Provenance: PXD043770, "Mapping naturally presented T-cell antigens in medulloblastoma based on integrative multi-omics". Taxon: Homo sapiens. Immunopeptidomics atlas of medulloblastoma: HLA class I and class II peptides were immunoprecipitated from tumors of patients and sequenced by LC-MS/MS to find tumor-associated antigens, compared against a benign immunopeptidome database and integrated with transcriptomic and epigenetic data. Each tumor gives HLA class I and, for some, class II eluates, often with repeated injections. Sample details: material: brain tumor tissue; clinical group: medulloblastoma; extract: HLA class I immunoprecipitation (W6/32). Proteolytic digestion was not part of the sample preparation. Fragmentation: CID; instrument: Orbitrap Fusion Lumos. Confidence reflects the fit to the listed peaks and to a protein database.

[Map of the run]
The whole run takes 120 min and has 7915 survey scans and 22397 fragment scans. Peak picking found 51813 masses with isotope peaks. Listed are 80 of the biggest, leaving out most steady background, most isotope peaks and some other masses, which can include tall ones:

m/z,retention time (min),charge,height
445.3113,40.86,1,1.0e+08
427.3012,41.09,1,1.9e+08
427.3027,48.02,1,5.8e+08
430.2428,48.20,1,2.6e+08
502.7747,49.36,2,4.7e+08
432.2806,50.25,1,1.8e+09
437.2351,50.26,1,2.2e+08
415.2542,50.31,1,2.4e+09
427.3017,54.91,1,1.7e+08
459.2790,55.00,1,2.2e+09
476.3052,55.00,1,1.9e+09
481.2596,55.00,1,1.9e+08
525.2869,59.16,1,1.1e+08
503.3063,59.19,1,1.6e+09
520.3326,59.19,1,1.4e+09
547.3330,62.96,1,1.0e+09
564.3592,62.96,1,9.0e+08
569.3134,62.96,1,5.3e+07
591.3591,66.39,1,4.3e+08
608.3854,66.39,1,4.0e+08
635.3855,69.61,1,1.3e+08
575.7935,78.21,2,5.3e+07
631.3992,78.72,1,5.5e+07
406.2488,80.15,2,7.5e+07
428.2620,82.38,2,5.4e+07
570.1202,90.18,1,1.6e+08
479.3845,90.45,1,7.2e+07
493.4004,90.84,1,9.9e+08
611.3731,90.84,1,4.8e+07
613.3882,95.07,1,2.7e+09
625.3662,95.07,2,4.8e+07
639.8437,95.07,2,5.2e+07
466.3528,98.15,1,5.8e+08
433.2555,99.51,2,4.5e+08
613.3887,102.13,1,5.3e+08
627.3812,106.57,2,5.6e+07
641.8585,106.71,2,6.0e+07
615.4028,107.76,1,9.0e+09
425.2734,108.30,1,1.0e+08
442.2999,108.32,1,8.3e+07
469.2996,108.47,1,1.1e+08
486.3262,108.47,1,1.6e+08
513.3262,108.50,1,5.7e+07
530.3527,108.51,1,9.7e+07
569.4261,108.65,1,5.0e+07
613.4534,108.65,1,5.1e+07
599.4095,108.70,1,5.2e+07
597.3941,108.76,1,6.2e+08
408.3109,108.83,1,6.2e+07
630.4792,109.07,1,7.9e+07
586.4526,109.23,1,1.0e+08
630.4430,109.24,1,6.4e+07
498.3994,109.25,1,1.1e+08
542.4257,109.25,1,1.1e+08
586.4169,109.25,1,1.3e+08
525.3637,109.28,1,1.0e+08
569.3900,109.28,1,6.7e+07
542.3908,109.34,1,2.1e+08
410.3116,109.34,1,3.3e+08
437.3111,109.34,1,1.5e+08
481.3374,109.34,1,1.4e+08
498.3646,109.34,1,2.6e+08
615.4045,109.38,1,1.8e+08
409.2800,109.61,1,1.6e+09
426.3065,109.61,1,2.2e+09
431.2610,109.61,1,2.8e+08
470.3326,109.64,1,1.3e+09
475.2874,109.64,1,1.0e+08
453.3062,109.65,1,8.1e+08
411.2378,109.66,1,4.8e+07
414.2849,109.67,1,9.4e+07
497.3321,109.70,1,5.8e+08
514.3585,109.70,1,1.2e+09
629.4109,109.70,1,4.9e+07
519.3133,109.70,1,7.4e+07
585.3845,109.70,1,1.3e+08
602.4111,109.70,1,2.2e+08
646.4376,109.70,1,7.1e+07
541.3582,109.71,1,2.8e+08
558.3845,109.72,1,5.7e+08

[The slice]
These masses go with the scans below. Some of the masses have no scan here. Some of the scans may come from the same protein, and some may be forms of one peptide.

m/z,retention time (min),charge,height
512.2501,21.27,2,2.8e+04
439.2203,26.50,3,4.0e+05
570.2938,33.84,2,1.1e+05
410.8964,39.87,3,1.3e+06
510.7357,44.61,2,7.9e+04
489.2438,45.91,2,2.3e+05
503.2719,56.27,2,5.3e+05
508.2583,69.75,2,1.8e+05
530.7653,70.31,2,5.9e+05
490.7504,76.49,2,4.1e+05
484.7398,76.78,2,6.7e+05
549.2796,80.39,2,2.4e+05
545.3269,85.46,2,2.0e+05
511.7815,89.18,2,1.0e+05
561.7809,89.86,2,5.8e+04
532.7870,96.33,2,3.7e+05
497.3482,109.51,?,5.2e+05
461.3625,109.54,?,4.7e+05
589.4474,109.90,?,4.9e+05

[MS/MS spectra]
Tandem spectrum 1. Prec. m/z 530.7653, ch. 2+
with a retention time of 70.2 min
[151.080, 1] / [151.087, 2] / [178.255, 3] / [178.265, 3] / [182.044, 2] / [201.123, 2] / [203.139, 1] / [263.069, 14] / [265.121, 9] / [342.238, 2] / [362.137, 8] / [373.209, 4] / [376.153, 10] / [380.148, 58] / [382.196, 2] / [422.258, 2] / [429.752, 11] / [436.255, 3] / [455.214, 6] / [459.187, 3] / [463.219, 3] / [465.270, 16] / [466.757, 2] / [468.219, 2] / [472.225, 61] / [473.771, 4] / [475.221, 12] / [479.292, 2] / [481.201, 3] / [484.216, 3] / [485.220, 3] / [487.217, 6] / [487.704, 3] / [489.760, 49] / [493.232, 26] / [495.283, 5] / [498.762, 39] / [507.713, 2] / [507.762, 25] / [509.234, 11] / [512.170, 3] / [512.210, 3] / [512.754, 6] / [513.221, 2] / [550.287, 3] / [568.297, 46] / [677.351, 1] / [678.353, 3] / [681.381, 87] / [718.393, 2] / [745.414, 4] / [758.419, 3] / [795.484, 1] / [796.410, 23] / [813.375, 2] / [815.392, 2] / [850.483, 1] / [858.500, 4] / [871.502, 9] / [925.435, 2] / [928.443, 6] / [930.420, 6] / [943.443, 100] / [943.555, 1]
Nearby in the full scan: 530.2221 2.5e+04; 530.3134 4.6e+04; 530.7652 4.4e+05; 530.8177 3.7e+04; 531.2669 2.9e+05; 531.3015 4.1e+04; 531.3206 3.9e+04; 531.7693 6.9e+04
What each peak is: 265.12 y2, 380.15 y3, 493.23 y4, 455.21 b4, 568.30 b5, 681.38 b6, 796.41 b7, 943.44 b8, 201.12 y2-CH4SO, 362.14 y3-H2O, 475.22 y4-H2O, 550.29 b5-H2O, 925.44 b8-H2O, 498.76 precursor-CH4SO++, 263.07 internal DM[Oxidation], 376.15 internal IDM[Oxidation]
Best candidate: IPDEIIDM[Oxidation]V
Estimated confidence: confident
Competing matches: none
From: U6 snRNA-associated Sm-like protein LSm4 (LSM4, Q9Y4Z0)

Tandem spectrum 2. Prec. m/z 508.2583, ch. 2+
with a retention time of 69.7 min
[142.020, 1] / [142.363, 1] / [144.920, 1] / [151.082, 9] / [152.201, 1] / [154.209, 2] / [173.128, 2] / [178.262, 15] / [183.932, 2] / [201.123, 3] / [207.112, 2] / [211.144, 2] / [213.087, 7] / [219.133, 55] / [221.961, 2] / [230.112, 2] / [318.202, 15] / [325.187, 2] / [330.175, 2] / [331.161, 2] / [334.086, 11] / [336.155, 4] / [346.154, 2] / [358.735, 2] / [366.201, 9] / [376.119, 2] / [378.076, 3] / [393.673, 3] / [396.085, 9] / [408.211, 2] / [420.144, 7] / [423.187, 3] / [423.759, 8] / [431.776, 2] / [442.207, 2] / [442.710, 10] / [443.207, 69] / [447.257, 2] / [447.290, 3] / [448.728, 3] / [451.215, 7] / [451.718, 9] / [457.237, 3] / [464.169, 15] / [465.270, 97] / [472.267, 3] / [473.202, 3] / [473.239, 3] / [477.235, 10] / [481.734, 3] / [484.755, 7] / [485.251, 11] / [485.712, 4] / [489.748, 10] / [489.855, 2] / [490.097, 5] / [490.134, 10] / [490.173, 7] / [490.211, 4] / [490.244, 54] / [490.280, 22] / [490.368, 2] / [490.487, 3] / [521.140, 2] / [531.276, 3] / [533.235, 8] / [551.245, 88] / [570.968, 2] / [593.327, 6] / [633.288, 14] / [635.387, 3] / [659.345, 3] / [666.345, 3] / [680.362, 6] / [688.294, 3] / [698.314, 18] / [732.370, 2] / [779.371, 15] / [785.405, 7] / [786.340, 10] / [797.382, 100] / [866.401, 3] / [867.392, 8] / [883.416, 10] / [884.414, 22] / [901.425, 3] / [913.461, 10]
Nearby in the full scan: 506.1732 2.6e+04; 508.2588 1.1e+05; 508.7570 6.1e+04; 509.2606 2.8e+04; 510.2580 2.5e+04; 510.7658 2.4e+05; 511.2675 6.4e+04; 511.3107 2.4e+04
What each peak is: 219.13 y2, 318.20 y3, 465.27 y4, 593.33 y5, 680.36 y6, 336.16 b3, 423.19 b4, 551.25 b5, 698.31 b6, 797.38 b7, 884.41 b8, 201.12 y2-H2O, 447.26 y4-H2O, 533.24 b5-H2O, 779.37 b7-H2O, 866.40 b8-H2O, 867.39 b8-NH3, 207.11 a2
Best candidate: AYTSQFVSL
Estimated confidence: confident
Competing matches: none
From: Glutamine--fructose-6-phosphate aminotransferase [isomerizing] 1 (GFPT1, Q06210)

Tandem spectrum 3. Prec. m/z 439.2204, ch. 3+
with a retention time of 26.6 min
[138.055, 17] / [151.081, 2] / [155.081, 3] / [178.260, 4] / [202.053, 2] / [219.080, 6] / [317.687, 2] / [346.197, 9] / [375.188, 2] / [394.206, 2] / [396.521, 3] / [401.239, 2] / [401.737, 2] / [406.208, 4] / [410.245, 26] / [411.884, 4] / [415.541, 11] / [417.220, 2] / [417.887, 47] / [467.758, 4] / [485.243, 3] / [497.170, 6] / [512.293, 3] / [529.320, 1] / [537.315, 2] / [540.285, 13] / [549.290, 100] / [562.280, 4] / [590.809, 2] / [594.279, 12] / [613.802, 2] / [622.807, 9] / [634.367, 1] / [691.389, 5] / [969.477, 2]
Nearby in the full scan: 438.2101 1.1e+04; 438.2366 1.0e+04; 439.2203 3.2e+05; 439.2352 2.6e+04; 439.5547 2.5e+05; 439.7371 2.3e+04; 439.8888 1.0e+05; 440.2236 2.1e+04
What each peak is: 537.32 y4, 634.37 y5, 317.69 y5++, 691.39 y6, 346.20 y6++, 410.25 y7++, 467.76 y8++, 549.29 y9++, 622.81 y10++, 415.54 y10+++, 219.08 b2, 497.17 b4, 401.24 y7-H2O++, 540.29 y9-H2O++, 590.81 y10-CH4SO++, 613.80 y10-H2O++, 155.08 b2-CH4SO, 417.89 precursor-CH4SO+++
Best candidate: AM[Oxidation]YDKGPFRSK
Estimated confidence: confident
Competing matches: none
From: NAD(P)H dehydrogenase [quinone] 1 (NQO1, P15559)

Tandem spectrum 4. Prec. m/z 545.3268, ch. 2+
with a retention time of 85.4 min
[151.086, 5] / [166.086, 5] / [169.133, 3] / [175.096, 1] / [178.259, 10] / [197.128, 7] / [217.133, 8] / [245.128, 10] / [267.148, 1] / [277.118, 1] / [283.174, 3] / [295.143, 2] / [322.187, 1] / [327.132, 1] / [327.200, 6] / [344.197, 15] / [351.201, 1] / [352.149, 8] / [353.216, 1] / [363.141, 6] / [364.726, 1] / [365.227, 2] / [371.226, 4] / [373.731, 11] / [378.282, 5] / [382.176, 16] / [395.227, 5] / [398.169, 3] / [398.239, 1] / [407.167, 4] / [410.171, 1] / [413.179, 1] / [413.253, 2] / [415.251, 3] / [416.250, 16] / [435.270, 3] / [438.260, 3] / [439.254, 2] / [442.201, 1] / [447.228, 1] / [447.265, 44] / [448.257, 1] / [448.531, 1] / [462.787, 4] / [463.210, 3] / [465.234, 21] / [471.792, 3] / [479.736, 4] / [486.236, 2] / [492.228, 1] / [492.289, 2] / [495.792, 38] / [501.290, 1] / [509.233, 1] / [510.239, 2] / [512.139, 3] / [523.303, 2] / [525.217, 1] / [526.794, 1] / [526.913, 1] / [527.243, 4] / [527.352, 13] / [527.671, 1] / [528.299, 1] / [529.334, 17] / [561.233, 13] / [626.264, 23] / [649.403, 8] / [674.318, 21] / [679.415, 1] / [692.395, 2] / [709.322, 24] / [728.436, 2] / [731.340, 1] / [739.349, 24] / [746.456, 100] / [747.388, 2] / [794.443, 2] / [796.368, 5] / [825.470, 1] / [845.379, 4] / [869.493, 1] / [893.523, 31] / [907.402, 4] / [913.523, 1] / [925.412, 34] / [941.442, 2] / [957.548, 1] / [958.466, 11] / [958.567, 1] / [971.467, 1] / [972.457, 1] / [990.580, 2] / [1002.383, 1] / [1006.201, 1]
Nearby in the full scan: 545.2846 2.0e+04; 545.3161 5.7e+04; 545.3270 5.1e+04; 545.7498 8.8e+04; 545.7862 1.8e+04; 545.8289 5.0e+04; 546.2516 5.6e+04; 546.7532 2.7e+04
What each peak is: 166.09 y1, 322.19 y2, 435.27 y3, 649.40 y5, 746.46 y6, 373.73 y6++, 893.52 y7, 447.27 y7++, 990.58 y8, 495.79 y8++, 197.13 b2, 344.20 b3, 462.79 b8++, 364.73 y6-H2O++, 438.26 y7-H2O++, 169.13 a2, 217.13 internal PF-CO, 245.13 internal PF
Best candidate: VPFPLTLRF
Estimated confidence: confident
Competing matches: none
From: ER membrane protein complex subunit 3 (EMC3, Q9P0I2)
Probably mixed in: FFSPM[Oxidation]LGEF [z=2] - 295.14 b2, 352.15 y3, 382.18 b3, 465.23 y4, 626.26 b5, 709.32 y6, 739.35 b6, 796.37 b7, 925.41 b8

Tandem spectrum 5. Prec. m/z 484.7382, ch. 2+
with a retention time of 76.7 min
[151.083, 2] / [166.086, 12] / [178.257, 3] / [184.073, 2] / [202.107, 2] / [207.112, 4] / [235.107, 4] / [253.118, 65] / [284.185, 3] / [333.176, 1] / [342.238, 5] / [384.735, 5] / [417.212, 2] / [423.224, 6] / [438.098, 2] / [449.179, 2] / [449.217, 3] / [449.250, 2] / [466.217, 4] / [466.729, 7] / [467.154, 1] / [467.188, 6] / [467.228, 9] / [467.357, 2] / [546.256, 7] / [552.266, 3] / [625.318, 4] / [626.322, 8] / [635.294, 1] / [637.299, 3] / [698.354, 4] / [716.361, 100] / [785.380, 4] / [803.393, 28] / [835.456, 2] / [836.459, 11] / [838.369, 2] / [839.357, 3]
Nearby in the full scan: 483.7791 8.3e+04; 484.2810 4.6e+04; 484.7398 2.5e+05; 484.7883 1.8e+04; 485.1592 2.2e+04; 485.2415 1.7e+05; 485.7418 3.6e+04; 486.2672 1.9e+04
What each peak is: 166.09 y1, 253.12 y2, 423.22 y4, 552.27 y5, 417.21 b4, 546.26 b5, 716.36 b7, 803.39 b8, 235.11 y2-H2O, 698.35 b7-H2O, 785.38 b8-H2O
Best candidate: APFTEGISF
Estimated confidence: confident
Competing matches: none
From: Apolipoprotein L2 (APOL2, Q9BQE5)

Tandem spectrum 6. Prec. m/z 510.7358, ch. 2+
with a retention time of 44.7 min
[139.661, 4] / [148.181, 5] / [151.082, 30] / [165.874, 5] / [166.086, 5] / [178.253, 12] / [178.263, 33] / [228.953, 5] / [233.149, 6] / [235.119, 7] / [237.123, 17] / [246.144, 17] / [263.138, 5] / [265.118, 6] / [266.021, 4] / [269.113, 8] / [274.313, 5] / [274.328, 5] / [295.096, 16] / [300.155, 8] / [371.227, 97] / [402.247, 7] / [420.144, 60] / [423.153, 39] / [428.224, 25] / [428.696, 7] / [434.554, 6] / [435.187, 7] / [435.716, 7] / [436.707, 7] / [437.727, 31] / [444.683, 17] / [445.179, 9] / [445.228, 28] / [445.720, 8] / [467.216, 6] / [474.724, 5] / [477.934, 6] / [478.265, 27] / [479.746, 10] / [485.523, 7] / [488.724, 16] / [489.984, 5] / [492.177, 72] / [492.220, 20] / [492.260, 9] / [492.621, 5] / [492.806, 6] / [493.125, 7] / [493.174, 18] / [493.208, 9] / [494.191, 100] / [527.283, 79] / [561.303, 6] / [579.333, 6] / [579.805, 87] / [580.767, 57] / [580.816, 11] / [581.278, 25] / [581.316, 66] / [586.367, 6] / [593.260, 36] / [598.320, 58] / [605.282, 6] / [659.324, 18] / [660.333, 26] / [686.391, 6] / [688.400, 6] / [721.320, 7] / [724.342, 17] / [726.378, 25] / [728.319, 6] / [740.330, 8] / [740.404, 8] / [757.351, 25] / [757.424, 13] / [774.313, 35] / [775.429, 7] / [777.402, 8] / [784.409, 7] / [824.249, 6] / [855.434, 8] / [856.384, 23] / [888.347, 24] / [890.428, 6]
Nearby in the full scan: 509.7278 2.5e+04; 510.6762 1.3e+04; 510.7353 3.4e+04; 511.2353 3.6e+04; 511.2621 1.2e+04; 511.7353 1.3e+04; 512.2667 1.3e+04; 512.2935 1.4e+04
What each peak is: 295.10 y2, 423.15 y3, 494.19 y4, 593.26 y5, 721.32 y6, 300.16 b3, 527.28 b5, 598.32 b6, 726.38 b7
Best candidate: DALQVAQEM[Oxidation]
Estimated confidence: confident
Competing matches: none
From: Ras-related protein Rab-34 (RAB34, Q9BZG1)

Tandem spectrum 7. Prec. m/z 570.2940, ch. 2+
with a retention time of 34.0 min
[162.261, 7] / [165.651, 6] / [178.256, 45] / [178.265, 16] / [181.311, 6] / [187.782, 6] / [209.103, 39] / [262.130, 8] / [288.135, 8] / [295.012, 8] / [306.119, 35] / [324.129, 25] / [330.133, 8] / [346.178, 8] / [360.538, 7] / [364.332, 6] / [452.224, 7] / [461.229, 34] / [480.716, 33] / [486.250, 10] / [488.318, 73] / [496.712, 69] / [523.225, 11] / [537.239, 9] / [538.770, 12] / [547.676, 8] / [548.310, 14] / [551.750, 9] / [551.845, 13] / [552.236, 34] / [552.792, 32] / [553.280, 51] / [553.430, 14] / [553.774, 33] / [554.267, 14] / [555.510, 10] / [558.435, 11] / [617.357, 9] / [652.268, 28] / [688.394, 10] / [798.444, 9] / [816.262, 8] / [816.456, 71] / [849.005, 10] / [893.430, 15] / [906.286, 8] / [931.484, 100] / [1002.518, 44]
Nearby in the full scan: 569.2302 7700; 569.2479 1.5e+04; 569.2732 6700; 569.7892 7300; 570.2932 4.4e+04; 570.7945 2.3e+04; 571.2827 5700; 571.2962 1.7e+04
What each peak is: 488.32 y4, 617.36 y5, 688.39 y6, 816.46 y7, 931.48 y8, 1002.52 y9, 209.10 b2, 324.13 b3, 523.23 b5, 652.27 b6, 461.23 b8++, 798.44 y7-H2O, 306.12 b3-H2O, 452.22 b8-H2O++
Best candidate: HADQAEIRSL
Estimated confidence: confident
Competing matches: none
From: Interferon-induced protein with tetratricopeptide repeats 2 (IFIT2, P09913) (or a close relative)

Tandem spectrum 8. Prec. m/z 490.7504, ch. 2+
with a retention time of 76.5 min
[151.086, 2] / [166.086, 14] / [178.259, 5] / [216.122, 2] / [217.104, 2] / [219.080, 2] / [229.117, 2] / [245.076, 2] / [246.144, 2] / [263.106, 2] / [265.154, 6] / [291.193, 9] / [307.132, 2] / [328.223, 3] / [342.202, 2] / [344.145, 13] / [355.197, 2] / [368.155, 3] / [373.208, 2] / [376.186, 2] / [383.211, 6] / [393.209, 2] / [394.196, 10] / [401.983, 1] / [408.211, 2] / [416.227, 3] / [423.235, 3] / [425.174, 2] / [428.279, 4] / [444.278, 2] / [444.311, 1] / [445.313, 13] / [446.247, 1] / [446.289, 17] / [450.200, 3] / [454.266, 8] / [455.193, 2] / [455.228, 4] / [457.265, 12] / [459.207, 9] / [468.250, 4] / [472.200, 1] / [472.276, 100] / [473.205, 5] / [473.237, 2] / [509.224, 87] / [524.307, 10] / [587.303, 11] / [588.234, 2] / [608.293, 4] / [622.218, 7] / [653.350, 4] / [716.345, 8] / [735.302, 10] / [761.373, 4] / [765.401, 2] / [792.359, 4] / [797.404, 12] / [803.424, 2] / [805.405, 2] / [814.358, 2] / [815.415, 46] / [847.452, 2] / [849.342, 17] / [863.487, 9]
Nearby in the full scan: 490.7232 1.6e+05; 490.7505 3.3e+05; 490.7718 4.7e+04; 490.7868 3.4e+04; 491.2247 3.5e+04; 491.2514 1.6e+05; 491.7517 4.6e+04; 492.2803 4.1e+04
What each peak is: 166.09 y1, 265.15 y2, 394.20 y3, 509.22 y4, 608.29 y5, 373.21 b4, 472.28 b5, 587.30 b6, 716.35 b7, 815.42 b8, 376.19 y3-H2O, 355.20 b4-H2O, 454.27 b5-H2O, 797.40 b8-H2O, 444.28 a5, 229.12 internal EV, 245.08 internal DE, 344.15 internal VDE
Best candidate: SATLVDEVF
Estimated confidence: confident
Competing matches: none
From: Replication protein A 32 kDa subunit (RPA2, P15927)

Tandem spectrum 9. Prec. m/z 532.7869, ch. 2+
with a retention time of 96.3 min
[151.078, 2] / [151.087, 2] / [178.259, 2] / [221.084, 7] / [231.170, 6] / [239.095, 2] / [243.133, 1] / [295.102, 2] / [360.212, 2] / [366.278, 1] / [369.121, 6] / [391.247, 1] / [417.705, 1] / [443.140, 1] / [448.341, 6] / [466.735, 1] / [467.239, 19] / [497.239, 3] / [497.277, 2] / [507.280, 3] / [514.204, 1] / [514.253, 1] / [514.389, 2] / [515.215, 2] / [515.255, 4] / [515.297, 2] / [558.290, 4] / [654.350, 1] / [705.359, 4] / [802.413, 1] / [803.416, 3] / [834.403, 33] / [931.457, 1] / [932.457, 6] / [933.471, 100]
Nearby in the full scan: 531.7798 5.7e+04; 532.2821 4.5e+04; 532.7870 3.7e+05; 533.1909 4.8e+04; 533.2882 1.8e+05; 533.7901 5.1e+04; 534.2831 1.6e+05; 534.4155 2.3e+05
What each peak is: 231.17 y2, 360.21 y3, 507.28 y4, 654.35 y5, 558.29 b5, 705.36 b6, 834.40 b7, 933.47 b8
Best candidate: LPAEFFEVL
Estimated confidence: confident
Competing matches: none
From: Nuclear pore membrane glycoprotein 210 (NUP210, Q8TEM1)

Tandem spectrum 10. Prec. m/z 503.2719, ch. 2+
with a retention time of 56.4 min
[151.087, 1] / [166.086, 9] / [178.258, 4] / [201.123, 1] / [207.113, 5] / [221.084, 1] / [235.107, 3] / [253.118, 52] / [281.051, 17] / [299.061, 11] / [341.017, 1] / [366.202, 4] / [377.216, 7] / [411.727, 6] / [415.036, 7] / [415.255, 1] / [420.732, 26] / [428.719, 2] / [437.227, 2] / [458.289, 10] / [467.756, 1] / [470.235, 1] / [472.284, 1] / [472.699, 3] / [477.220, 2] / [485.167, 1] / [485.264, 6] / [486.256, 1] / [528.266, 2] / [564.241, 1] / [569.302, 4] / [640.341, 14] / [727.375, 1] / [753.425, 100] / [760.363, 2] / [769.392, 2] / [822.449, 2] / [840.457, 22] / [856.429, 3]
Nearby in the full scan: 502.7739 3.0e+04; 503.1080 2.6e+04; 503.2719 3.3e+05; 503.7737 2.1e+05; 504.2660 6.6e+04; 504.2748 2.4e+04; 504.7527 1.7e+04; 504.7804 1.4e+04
What each peak is: 166.09 y1, 253.12 y2, 366.20 y3, 470.24 b4, 569.30 b5, 640.34 b6, 753.43 b7, 377.22 b7++, 840.46 b8, 420.73 b8++, 235.11 y2-H2O, 822.45 b8-H2O, 411.73 b8-H2O++, 201.12 internal IS
Best candidate: RPTDVAISF
Estimated confidence: confident
Competing matches: none
From: RRP12-like protein (RRP12, Q5JTH9)

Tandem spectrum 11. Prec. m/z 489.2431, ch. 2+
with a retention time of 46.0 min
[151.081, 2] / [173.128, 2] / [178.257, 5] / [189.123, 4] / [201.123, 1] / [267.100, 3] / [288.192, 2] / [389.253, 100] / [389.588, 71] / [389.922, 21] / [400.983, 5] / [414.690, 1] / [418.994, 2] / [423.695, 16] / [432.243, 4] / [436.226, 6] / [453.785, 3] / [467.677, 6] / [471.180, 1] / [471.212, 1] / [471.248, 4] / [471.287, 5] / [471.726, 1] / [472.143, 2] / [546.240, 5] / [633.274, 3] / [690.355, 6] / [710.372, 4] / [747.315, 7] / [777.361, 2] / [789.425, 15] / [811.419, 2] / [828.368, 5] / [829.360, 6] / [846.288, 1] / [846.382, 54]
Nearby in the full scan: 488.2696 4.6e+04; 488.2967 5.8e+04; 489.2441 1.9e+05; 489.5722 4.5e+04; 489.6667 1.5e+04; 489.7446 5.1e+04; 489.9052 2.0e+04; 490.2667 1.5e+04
What each peak is: 432.24 y4, 777.36 y7, 201.12 b2, 546.24 b5, 633.27 b6, 747.32 b7, 846.38 b8, 828.37 b8-H2O, 829.36 b8-NH3, 173.13 a2
Best candidate: TVSEESNVL
Estimated confidence: confident
Competing matches: none
From: Elongation factor 2 (EEF2, P13639)

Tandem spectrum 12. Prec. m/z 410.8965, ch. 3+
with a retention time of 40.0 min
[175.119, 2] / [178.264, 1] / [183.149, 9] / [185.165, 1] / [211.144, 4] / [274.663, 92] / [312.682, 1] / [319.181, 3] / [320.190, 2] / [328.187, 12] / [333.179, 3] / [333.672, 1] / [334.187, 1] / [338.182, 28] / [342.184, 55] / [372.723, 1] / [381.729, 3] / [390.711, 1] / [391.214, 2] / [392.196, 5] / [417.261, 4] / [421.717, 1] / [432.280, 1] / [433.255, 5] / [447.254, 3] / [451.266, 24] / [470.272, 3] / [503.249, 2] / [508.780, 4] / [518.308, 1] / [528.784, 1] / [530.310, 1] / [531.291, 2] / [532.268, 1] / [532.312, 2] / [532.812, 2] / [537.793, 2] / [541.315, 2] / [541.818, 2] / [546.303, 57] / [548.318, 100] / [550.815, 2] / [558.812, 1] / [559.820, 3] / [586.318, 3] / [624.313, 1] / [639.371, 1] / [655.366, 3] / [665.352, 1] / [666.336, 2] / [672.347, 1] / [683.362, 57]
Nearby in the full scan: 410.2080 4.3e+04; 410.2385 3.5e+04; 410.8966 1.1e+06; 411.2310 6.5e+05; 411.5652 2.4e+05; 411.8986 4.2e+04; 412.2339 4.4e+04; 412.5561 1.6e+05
What each peak is: 175.12 y1, 338.18 y2, 451.27 y3, 548.32 y4, 274.66 y4++, 537.79 y8++, 417.26 b3, 546.30 b4, 683.36 b5, 342.18 b5++, 390.71 b6++, 447.25 b7++, 528.78 b8++, 433.26 y3-H2O, 530.31 y4-H2O, 531.29 y4-NH3, 665.35 b5-H2O, 666.34 b5-NH3, 333.18 b5-H2O++, 333.67 b5-NH3++, 518.31 a4, 655.37 a5, 183.15 internal PL-CO, 211.14 internal PL
Best candidate: RLFEHPLYR
Estimated confidence: confident
Competing matches: none
From: Extracellular serine/threonine protein kinase FAM20C (FAM20C, Q8IXL6)

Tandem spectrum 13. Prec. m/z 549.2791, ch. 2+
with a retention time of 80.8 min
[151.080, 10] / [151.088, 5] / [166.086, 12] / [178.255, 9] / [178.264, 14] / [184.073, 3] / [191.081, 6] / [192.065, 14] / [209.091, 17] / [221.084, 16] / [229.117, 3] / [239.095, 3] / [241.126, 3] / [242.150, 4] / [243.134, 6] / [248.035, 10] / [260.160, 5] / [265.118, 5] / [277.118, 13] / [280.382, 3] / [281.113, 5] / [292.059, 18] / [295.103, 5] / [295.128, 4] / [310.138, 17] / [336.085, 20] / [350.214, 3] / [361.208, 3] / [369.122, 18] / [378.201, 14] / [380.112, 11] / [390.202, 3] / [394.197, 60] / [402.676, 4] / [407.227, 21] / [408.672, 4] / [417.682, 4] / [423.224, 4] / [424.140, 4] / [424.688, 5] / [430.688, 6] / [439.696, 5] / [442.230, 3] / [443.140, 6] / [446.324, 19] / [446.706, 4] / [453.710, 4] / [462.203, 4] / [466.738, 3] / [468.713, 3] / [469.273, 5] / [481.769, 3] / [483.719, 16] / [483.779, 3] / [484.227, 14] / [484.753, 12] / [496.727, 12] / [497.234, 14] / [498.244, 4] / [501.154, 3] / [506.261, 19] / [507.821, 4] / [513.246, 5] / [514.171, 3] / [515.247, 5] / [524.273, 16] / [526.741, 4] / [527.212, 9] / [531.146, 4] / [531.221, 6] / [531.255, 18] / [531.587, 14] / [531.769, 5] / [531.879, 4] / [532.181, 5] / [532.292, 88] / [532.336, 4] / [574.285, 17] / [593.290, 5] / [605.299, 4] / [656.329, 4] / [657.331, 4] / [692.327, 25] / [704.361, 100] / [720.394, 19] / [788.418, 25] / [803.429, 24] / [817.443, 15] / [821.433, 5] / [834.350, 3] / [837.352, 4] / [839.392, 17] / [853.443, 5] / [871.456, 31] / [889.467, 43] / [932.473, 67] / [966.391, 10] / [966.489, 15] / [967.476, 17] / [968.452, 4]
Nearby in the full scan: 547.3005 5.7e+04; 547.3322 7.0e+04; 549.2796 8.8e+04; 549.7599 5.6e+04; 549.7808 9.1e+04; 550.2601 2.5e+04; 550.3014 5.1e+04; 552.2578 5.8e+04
What each peak is: 166.09 y1, 295.13 y2, 394.20 y3, 656.33 y5, 442.23 b4, 704.36 b6, 803.43 b7, 932.47 b8, 277.12 y2-H2O
Best candidate: EAIQYVVEF
Estimated confidence: probable
Competing matches: none
From: Nuclear receptor ROR-alpha (RORA, P35398) (or a close relative)
Probably mixed in: TYIQDAFQL [z=2] - 260.16 y2, 265.12 b2, 378.20 b3, 407.23 y3, 506.26 b4, 593.29 y5, 692.33 b6, 839.39 b7

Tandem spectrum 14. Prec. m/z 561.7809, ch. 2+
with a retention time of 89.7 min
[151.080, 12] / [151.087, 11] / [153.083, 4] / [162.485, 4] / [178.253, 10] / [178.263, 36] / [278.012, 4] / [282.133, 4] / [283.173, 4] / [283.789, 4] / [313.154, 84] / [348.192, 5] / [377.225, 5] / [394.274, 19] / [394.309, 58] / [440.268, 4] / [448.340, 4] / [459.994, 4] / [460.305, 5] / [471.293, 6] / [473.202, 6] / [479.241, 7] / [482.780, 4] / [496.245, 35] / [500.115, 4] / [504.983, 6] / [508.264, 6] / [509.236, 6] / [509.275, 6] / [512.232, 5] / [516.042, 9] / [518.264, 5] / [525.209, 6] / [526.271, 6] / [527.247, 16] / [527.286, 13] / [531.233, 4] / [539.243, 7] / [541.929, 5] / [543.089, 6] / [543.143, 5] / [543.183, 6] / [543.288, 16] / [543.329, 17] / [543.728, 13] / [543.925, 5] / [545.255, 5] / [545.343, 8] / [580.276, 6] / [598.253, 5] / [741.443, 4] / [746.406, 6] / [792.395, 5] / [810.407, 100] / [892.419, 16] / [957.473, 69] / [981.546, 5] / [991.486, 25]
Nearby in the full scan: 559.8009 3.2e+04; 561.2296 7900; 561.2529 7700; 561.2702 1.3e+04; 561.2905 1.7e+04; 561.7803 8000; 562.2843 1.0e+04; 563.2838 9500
What each peak is: -
Best candidate: unassigned

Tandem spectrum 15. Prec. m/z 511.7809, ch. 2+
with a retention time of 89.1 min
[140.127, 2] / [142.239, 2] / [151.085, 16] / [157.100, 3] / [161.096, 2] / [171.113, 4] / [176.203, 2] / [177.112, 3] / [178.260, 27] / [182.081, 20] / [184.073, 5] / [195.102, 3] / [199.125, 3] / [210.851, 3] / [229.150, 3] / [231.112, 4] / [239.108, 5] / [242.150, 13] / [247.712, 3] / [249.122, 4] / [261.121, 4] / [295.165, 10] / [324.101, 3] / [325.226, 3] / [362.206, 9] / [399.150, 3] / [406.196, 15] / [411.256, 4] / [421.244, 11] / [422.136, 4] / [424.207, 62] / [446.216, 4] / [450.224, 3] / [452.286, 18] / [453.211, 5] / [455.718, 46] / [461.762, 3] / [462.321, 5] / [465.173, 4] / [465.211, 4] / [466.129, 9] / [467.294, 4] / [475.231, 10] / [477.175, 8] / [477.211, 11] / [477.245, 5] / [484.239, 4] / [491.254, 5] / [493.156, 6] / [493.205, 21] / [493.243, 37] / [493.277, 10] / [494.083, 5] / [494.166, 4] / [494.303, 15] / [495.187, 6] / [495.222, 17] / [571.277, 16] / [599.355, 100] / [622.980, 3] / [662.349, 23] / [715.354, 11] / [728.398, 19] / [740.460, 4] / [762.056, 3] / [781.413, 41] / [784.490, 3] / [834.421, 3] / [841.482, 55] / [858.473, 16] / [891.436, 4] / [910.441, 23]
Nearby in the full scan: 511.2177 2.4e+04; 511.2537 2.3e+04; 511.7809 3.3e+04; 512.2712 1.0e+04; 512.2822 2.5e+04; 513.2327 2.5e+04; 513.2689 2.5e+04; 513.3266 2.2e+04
What each peak is: 182.08 y1, 295.17 y2, 424.21 y3, 571.28 y4, 781.41 y6, 171.11 b2, 242.15 b3, 452.29 b5, 599.36 b6, 728.40 b7, 841.48 b8, 406.20 y3-H2O
Best candidate: VAAPLFELY
Estimated confidence: confident
Competing matches: none
From: Cleavage and polyadenylation specificity factor subunit 5 (NUDT21, O43809)

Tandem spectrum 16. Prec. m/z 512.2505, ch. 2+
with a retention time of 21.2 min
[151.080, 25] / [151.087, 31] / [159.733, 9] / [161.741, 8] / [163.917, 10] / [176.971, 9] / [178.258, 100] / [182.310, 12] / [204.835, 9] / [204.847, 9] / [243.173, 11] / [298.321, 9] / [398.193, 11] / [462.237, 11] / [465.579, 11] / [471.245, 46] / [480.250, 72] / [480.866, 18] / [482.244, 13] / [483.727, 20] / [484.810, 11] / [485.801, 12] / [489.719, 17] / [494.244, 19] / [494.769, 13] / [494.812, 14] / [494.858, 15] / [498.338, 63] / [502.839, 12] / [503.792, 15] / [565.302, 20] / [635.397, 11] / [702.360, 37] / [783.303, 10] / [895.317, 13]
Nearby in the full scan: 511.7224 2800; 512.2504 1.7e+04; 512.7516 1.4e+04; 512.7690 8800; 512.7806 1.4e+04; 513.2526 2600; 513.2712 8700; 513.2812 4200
What each peak is: -
Best candidate: not identified

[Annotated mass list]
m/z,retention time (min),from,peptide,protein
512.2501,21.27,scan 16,unlabelled,-
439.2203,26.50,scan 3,AM[Oxidation]YDKGPFRSK,NQO1
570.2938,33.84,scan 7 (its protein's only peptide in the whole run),HADQAEIRSL,IFIT2 (or a close relative) (rests on one peptide)
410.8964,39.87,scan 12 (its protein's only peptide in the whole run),RLFEHPLYR,FAM20C (rests on one peptide)
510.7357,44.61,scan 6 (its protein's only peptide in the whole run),DALQVAQEM[Oxidation],RAB34 (rests on one peptide)
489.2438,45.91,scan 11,TVSEESNVL,EEF2
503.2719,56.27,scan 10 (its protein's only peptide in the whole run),RPTDVAISF,RRP12 (rests on one peptide)
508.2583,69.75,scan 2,AYTSQFVSL,GFPT1
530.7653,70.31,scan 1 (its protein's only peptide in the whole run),IPDEIIDM[Oxidation]V,LSM4 (rests on one peptide)
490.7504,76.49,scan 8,SATLVDEVF,RPA2
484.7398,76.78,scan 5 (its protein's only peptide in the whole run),APFTEGISF,APOL2 (rests on one peptide)
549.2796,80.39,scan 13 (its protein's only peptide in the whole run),EAIQYVVEF,RORA (or a close relative) (rests on one peptide)
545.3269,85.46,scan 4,VPFPLTLRF,EMC3
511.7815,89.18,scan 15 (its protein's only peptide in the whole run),VAAPLFELY,NUDT21 (rests on one peptide)
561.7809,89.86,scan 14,unlabelled,-
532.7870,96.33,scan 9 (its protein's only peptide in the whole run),LPAEFFEVL,NUP210 (rests on one peptide)
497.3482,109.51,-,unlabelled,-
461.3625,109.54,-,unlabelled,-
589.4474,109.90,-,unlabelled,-